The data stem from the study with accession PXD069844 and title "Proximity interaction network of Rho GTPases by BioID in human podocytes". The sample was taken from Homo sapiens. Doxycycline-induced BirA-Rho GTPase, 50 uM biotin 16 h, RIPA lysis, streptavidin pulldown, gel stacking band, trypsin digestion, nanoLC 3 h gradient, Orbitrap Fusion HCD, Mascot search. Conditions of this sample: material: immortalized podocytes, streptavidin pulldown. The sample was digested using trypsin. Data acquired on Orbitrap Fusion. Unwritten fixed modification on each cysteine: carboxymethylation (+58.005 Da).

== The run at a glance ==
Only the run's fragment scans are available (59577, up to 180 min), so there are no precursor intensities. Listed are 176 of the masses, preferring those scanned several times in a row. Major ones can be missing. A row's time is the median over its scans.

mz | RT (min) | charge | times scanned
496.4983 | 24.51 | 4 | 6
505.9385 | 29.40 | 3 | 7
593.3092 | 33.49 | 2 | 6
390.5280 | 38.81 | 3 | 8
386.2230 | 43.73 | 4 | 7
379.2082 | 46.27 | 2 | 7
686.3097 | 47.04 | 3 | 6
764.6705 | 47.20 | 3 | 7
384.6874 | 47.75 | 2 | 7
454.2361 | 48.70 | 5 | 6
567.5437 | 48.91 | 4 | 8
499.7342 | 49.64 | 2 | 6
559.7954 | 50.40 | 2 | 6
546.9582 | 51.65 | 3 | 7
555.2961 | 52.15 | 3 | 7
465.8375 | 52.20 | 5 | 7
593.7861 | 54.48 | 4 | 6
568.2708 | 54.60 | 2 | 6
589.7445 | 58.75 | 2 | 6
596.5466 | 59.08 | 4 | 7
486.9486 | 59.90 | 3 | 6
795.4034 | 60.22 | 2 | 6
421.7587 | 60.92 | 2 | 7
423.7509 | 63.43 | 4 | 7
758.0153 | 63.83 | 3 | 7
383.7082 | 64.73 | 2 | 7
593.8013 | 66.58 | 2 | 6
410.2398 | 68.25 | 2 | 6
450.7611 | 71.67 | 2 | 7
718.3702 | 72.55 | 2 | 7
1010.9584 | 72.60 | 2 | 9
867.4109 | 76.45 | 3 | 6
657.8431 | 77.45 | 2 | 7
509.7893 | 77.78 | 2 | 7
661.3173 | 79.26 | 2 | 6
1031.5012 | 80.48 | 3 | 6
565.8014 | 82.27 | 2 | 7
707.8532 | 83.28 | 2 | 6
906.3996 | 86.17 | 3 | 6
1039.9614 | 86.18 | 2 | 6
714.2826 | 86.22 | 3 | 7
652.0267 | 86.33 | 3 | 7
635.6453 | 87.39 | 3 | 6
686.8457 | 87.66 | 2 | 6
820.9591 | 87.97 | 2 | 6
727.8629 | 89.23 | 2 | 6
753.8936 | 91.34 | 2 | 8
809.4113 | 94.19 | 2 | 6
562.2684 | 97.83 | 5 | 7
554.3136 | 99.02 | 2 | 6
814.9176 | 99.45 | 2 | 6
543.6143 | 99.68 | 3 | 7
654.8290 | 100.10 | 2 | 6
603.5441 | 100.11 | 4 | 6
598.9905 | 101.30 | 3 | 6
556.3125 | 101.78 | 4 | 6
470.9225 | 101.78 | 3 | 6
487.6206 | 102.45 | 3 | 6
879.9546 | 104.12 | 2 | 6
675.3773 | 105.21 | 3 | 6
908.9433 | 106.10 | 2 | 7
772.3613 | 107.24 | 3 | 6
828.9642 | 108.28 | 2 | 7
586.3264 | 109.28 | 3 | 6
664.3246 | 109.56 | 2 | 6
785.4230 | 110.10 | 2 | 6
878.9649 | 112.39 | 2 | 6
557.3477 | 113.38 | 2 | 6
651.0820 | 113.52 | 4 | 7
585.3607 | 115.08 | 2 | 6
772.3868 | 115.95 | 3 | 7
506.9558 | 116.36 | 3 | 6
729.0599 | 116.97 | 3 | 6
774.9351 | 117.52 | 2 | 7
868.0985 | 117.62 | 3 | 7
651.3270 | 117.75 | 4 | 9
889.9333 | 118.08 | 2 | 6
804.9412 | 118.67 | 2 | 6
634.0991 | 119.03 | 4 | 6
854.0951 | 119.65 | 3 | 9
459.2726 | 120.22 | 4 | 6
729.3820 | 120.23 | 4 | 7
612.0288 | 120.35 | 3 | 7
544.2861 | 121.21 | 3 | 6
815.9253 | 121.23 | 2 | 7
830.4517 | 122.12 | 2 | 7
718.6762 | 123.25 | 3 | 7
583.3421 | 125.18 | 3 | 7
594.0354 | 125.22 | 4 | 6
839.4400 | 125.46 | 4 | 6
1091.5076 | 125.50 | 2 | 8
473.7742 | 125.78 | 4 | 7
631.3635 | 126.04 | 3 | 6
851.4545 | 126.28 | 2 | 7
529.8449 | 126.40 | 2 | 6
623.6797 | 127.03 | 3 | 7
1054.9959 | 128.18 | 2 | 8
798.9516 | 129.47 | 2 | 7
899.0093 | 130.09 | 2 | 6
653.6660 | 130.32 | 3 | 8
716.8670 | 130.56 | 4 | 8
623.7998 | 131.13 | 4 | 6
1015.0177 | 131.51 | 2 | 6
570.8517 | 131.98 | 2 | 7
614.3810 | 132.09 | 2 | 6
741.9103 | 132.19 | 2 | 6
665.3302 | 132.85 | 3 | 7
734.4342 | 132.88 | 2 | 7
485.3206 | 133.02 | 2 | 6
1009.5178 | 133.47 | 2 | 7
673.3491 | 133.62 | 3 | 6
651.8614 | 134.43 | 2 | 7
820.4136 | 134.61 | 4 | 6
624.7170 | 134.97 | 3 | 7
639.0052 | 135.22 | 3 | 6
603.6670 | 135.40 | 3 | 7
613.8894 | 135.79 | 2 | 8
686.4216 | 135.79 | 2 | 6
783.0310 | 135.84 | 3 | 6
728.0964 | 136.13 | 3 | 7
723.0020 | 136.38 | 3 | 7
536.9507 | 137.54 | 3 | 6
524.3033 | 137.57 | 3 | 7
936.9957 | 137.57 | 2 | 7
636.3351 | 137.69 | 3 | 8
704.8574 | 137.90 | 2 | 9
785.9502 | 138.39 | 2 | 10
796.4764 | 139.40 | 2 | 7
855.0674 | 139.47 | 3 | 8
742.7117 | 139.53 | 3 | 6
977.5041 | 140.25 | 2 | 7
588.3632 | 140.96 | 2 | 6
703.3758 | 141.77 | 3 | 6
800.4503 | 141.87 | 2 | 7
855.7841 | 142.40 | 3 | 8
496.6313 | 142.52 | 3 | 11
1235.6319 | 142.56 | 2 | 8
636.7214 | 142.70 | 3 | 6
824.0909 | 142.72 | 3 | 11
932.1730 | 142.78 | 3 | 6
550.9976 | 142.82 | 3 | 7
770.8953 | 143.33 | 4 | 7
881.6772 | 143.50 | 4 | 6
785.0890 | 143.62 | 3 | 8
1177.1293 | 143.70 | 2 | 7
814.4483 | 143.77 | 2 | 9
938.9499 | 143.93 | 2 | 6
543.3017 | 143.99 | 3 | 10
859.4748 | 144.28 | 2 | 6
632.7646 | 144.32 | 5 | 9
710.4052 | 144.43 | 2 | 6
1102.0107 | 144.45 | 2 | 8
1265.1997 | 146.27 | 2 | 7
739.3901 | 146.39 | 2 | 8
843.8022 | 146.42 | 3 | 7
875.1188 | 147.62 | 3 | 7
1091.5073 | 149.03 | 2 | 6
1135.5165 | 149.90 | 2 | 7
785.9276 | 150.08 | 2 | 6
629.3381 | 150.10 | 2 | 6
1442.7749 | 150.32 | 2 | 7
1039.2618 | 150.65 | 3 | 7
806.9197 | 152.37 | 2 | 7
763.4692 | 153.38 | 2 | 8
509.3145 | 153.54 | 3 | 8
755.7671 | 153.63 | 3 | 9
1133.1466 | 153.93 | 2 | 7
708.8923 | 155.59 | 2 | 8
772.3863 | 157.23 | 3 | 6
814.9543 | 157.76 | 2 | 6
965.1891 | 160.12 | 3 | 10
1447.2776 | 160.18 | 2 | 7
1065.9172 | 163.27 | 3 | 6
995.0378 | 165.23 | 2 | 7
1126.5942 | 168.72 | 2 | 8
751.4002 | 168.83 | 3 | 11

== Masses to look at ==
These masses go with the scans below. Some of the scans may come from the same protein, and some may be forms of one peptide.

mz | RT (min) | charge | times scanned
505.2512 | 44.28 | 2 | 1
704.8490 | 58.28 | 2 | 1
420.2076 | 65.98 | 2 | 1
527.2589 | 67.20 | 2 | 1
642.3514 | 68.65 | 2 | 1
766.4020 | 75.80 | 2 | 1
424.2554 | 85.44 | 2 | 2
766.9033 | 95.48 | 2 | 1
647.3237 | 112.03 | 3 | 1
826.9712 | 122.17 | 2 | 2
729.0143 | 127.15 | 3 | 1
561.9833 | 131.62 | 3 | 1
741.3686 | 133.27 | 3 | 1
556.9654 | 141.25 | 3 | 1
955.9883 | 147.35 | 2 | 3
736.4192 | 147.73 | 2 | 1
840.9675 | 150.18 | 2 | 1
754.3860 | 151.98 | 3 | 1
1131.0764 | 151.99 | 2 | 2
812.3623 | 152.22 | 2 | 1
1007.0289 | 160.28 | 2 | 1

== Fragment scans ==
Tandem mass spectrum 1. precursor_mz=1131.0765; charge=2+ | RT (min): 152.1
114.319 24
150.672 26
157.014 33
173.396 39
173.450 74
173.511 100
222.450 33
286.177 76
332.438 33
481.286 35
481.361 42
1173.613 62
Assigned peaks: y11 1173.61 | b3 +TAL 286.18
Possible identities:
* TALLQGFELDPSNLGGWSLDK [60%]

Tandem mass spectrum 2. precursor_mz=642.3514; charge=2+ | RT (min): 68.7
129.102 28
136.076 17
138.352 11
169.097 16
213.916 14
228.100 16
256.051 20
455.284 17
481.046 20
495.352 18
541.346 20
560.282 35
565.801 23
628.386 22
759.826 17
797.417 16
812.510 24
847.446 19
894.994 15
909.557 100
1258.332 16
Assigned peaks: y5 541.35 | y6 +S 628.39 | y8 +AL 812.51 | y9 +P 909.56 | y9(2+) 455.28 | b3-H2O 228.10
Possible identities:
* TGSEPALSPAVVR [90%]

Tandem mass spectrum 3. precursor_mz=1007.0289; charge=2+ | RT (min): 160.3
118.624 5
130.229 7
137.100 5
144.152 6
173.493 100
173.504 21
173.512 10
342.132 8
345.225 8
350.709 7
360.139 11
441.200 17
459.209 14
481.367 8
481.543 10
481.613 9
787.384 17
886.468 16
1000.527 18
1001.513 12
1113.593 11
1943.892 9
Assigned peaks: y3 +IGR 345.23 | y8 886.47 | y10 +IN 1113.59 | b3 +(+27.99)-ETT 360.14 | b4 +V 459.21 | b7 +SQL 787.38 | b3-H2O 342.13 | b4-H2O 441.20
Possible identities:
* (+27.99)-ETTVSQLLINPTDLDIGR [40%]

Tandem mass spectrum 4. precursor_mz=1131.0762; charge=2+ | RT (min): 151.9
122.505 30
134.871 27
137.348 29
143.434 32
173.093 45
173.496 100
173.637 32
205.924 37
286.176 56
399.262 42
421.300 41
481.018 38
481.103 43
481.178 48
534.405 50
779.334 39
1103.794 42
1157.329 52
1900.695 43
Assigned peaks: b2 +TA 173.09 | b3 +L 286.18 | b4 +L 399.26
Possible identities:
* TALLQGFELDPSNLGGWSLDK [60%]

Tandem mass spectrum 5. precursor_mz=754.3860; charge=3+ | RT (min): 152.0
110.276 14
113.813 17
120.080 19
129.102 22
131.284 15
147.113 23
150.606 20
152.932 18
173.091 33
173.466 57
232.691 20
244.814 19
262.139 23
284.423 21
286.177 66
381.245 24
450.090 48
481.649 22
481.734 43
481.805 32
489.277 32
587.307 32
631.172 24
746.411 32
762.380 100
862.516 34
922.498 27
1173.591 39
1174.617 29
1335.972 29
Assigned peaks: y1 +K 147.11 | y2 +D 262.14 | y7 762.38 | y11 1173.59 | y11(2+) 587.31 | b2 +TA 173.09 | b3 +L 286.18 | y1-H2O 129.10 | b4-H2O 381.25 | Imm-F 120.08
Possible identities:
* TALLQGFELDPSNLGGWSLDK [90%]

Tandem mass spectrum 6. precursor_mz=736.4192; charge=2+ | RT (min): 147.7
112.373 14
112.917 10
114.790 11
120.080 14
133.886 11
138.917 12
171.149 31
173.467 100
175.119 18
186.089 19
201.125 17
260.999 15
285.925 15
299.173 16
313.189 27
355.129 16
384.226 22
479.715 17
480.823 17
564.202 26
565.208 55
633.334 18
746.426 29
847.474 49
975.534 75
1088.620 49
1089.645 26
Assigned peaks: y1 +R 175.12 | y6 746.43 | y7 +T 847.47 | y8 +Q 975.53 | y9 +L 1088.62 | b3 +VVN 313.19 | b4 +A 384.23 | a2 171.15 | int. NA 186.09 | int. NAL 299.17
Possible identities:
* VVNALQTLCALIR [99%]

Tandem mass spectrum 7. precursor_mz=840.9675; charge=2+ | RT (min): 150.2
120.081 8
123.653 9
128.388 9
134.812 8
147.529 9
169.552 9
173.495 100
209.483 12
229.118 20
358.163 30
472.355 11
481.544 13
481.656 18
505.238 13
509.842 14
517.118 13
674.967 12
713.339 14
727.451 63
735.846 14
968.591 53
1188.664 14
Assigned peaks: y7 727.45 | y9 +QL 968.59 | b2 +(+27.99)-SL 229.12 | b3 +E 358.16 | b6 +QNI 713.34
Possible identities:
* (+27.99)-SLEQNIQLPAALLSR [35%]
* S(+27.99)LEQNIQLPAALLSR [5%]

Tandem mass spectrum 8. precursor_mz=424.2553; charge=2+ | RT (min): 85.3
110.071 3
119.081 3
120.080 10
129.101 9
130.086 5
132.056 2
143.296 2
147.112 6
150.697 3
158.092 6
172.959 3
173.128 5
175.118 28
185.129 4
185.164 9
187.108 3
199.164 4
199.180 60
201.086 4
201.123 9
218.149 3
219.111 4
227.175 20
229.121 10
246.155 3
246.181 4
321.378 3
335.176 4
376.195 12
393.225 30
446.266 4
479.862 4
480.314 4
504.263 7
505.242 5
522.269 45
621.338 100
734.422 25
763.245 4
Assigned peaks: y1 +R 175.12 | y2 +A 246.16 | y3 +F 393.23 | y4 +E 522.27 | y5 +V 621.34 | y6 +L 734.42 | b2 +LL 227.18 | y1-NH3 158.09 | y3-NH3 376.20 | y4-H2O 504.26 | y4-NH3 505.24 | a2 199.18 | int. FA 219.11 | Imm-F 120.08
Possible identities:
* LLVEFAR [99%]

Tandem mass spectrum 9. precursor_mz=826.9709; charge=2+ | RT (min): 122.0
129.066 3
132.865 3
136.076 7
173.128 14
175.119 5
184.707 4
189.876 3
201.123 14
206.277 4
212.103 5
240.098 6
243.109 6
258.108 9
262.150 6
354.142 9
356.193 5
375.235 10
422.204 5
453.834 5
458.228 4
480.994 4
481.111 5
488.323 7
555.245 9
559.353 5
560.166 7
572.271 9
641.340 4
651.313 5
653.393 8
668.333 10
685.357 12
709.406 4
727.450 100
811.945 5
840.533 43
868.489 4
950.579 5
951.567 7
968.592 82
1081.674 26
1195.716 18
Assigned peaks: y1 +R 175.12 | y2 +S 262.15 | y3 +L 375.24 | y4 +L 488.32 | y5 +A 559.35 | y7 +PA 727.45 | y8 +L 840.53 | y9 +Q 968.59 | y10 +I 1081.67 | y11 +N 1195.72 | b2 +SL 201.12 | b4 +EQ 458.23 | b5 +N 572.27 | b6 +I 685.36 | y9-H2O 950.58 | y9-NH3 951.57 | y12-H2O(2+) 653.39 | b5-NH3 555.25 | b6-NH3 668.33 | a2 173.13 | int. EQ-H2O 240.10 | int. QN 243.11 | int. EQ 258.11 | int. QNI 356.19
Possible identities:
* SLEQNIQLPAALLSR [99%]

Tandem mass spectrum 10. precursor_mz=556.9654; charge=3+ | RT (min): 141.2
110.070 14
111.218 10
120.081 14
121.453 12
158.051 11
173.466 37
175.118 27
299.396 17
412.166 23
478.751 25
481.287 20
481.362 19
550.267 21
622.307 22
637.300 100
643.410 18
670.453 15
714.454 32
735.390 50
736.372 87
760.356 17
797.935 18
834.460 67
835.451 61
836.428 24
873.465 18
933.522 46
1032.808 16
Assigned peaks: y1 +R 175.12 | y4 +CLT 550.27 | y5 +S 637.30 | y6 +V 736.37 | b3 +CLH 412.17 | b5 +PL 622.31 | b6 +L 735.39 | b7 +V 834.46 | b8 +V 933.52 | Imm-H 110.07
Possible identities:
* CLHPLLVVVSCLTR [99%]

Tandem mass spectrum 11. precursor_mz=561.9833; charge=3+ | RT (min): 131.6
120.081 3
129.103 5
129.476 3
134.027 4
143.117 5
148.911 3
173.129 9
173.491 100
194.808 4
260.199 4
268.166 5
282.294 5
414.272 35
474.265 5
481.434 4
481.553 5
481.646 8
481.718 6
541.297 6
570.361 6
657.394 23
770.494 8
Assigned peaks: y2 +LK 260.20 | y4 +PG 414.27 | y6 +GV 570.36 | y7 +S 657.39 | b5 541.30 | y1-H2O 129.10 | int. PGL 268.17
Possible identities:
* VLQEALCVISGVPGLK [90%]

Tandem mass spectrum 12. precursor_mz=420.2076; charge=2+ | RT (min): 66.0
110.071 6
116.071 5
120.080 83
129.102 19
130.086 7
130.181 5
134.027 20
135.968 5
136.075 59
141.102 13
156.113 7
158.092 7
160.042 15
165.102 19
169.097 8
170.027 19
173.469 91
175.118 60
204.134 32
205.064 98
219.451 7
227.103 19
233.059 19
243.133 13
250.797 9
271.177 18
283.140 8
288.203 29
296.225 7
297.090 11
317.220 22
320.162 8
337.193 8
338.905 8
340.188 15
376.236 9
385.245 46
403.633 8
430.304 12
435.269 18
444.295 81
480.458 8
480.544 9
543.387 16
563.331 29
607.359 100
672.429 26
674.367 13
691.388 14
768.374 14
Assigned peaks: y1 +R 175.12 | y2 +L 288.20 | y4 +GV 444.30 | y5 +Y 607.36 | y6 +C 768.37 | b2 +AC 233.06 | y1-NH3 158.09 | y2-NH3 271.18 | a2 205.06 | int. YGV 320.16 | Imm-Y 136.08
Possible identities:
* ACYGVLR [99%]

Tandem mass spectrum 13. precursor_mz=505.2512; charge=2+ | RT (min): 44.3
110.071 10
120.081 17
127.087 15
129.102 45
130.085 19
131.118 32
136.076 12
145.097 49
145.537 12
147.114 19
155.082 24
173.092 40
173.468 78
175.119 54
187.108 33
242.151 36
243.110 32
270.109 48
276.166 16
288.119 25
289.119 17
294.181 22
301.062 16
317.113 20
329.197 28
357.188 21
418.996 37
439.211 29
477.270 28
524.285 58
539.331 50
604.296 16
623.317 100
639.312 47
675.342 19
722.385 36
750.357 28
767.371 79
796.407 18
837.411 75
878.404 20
Assigned peaks: y1 +K 147.11 | y2 +F 294.18 | y5 +SNQ 623.32 | y6 +V 722.39 | y7 +D 837.41 | b2 +AT 173.09 | b3 +D 288.12 | y1-H2O 129.10 | y1-NH3 130.09 | b2-H2O 155.08 | b3-H2O 270.11 | a2 145.10 | Imm-F 120.08
Possible identities:
* ATDVSNQFK [99%]

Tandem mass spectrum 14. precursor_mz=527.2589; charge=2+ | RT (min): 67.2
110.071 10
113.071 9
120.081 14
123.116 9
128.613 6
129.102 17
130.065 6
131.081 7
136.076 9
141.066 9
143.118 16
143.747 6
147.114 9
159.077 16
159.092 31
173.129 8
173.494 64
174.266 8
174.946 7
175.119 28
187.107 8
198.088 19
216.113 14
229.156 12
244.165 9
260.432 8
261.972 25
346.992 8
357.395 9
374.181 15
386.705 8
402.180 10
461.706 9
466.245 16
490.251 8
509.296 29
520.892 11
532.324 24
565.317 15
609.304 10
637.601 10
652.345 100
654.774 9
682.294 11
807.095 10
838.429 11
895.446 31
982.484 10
Assigned peaks: y1 +R 175.12 | y3 +QY 466.25 | y4 +V 565.32 | y5 +S 652.35 | y6 +W 838.43 | y7 +G 895.45 | y8 +S 982.48 | b2 +AS 159.08 | b4 +GW 402.18 | b2-H2O 141.07 | b3-H2O 198.09 | a2 131.08 | Imm-Y 136.08 | Imm-W 159.09
Possible identities:
* ASGWSVQYR [99%]

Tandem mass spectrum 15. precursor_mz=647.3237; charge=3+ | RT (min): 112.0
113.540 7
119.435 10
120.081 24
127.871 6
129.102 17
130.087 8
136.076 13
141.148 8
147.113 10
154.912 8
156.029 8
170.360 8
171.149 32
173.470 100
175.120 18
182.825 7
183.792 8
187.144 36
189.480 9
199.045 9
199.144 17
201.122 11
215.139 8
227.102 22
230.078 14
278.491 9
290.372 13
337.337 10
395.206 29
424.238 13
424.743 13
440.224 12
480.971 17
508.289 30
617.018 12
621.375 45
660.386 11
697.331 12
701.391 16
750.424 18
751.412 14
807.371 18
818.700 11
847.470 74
Assigned peaks: y1 +R 175.12 | y3 +GY 395.21 | y4 +L 508.29 | y5 +I 621.38 | y6 +E 750.42 | y7 +P 847.47 | y7(2+) 424.24 | b2 +VV 199.14 | b7 807.37 | a2 171.15 | int. PE 227.10 | Imm-F 120.08 | Imm-Y 136.08 | y7(2+) iso1 424.74
Possible identities:
* VVFTCQATANPEILGYR [99%]

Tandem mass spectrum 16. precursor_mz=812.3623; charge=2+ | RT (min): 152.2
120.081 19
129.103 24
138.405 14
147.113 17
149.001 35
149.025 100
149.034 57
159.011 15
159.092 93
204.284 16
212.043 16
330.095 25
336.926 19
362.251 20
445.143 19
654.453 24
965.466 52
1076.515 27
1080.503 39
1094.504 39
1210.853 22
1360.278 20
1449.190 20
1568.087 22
Assigned peaks: no assignments
Possible identities: no reliable match

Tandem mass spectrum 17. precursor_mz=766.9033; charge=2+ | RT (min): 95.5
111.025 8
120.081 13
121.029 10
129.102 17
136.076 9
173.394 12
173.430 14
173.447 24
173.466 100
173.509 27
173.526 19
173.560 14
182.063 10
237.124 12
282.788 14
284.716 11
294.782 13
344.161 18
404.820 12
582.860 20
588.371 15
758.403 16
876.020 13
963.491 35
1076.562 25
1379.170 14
Assigned peaks: y5 588.37 | y8 +CDV 963.49 | y9 +L 1076.56 | y1-H2O 129.10 | precursor-NH3(2+) 758.40
Possible identities:
* LSQQLCDVTLQVK [90%]

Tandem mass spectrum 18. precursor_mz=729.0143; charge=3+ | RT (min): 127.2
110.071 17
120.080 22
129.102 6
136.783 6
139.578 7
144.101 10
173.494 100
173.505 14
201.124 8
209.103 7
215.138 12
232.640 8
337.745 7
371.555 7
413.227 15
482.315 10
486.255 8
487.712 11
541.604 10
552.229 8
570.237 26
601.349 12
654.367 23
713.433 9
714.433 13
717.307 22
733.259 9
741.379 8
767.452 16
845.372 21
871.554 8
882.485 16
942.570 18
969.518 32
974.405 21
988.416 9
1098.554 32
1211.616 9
Assigned peaks: y3 +THR 413.23 | y5 +QL 654.37 | y6 +I 767.45 | y7 +D 882.49 | y8 +S 969.52 | y9 +E 1098.55 | y10 +L 1211.62 | b2 +HA 209.10 | b5 +CSL 570.24 | b6 +F 717.31 | b7 +Q 845.37 | b8 +E 974.41 | b8(2+) 487.71 | b5-H2O 552.23 | int. SL 201.12 | int. LT 215.14 | Imm-H 110.07 | Imm-F 120.08
Possible identities:
* HACSLFQELESDIQLTHR [99%]

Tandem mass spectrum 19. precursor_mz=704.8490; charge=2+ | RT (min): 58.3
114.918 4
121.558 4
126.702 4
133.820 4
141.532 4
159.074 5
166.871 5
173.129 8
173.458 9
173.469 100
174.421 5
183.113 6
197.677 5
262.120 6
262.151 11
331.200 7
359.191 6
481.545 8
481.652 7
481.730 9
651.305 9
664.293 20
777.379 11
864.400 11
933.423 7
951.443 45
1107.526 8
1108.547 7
Assigned peaks: y2 +SR 262.15 | y6 664.29 | y7 +I 777.38 | y8 +S 864.40 | y9 +S 951.44 | y11 +GV 1107.53 | b4 359.19 | y9-H2O 933.42 | b2-H2O 183.11 | a2 173.13 | a4 331.20
Possible identities:
* VTTGVSSIASEDSR [99%]

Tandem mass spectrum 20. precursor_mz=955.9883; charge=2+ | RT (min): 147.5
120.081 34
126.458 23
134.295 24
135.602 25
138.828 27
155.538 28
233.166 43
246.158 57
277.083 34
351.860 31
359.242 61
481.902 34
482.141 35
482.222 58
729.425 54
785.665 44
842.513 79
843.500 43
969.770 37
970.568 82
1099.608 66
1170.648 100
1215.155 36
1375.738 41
Assigned peaks: y2 +AR 246.16 | y3 +I 359.24 | y6 +QEI 729.43 | y7 +L 842.51 | y8 +Q 970.57 | y9 +E 1099.61 | y10 +A 1170.65 | a2 233.17 | int. EM(+15.99) 277.08 | Imm-F 120.08
Possible identities:
* LFEM(+15.99)GFAEQLQEIIAR [90%]

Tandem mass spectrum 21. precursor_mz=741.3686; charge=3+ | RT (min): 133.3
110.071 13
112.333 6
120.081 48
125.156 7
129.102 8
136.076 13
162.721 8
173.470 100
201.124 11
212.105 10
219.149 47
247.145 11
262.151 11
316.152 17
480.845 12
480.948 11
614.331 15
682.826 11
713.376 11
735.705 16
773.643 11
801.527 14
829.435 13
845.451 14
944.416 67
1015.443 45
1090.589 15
Assigned peaks: y2 +SR 262.15 | y7 801.53 | y9 +CQ 1090.59 | y10(2+) +H 614.33 | precursor-NH3(3+) 735.71 | Imm-H 110.07 | Imm-F 120.08
Possible identities:
* QEEFFNLSHCQLVTLISR [60%]

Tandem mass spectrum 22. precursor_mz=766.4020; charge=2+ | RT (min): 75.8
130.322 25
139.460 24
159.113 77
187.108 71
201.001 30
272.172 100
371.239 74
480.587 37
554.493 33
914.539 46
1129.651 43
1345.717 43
Assigned peaks: y2 +PR 272.17 | y3 +V 371.24 | y8 914.54 | y12 1345.72 | b2 +SV 187.11 | a2 159.11
Possible identities:
* SVESSQSETLIVPR [90%]

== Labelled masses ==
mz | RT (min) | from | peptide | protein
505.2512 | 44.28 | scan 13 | ATDVSNQFK | NHS
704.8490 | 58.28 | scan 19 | VTTGVSSIASEDSR | TENM2
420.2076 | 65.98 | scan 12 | ACYGVLR | RPS3
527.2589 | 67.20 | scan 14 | ASGWSVQYR | TENM2
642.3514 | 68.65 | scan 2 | TGSEPALSPAVVR | BCAR3
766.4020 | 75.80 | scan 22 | SVESSQSETLIVPR | GOLGA4
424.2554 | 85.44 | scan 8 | LLVEFAR | DDX54
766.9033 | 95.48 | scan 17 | LSQQLCDVTLQVK | KEAP1
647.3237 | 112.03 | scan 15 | VVFTCQATANPEILGYR | KIRREL1
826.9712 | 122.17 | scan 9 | SLEQNIQLPAALLSR | MCM7
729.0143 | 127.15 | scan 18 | HACSLFQELESDIQLTHR | NHS
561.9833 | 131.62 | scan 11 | VLQEALCVISGVPGLK | GCN1
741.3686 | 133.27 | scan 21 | QEEFFNLSHCQLVTLISR (uncertain) | KEAP1, if the peptide is right
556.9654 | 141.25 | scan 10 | CLHPLLVVVSCLTR | DHX30
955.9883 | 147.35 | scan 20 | LFEM(+15.99)GFAEQLQEIIAR | DDX54
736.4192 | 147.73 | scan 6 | VVNALQTLCALIR | ARMH3
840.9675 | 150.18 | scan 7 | (+27.99)-SLEQNIQLPAALLSR (only a guess) | MCM7, if the peptide is right
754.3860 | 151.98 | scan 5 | TALLQGFELDPSNLGGWSLDK | TENM2
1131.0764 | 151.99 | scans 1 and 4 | TALLQGFELDPSNLGGWSLDK (uncertain) | TENM2, if the peptide is right
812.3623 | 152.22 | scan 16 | unknown | -
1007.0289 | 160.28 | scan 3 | (+27.99)-ETTVSQLLINPTDLDIGR (only a guess) | KIRREL1, if the peptide is right

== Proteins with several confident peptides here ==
- Scans 5, 14 and 19: 3 peptides of Teneurin-2 (TENM2, Q9NT68). These scans cover residues 1163-1183, 2293-2301 and 2581-2594 of its 2774 residues. Scans 1 and 4 may belong here too.
- Scans 8 and 20: 2 peptides of ATP-dependent RNA helicase DDX54 (DDX54, Q8TDD1). These scans cover residues 252-267 and 284-290 of its 881 residues.
- Scans 13 and 18: 2 peptides of Actin remodeling regulator NHS (NHS, Q6T4R5). These scans cover residues 145-162 and 1333-1341 of its 1651 residues.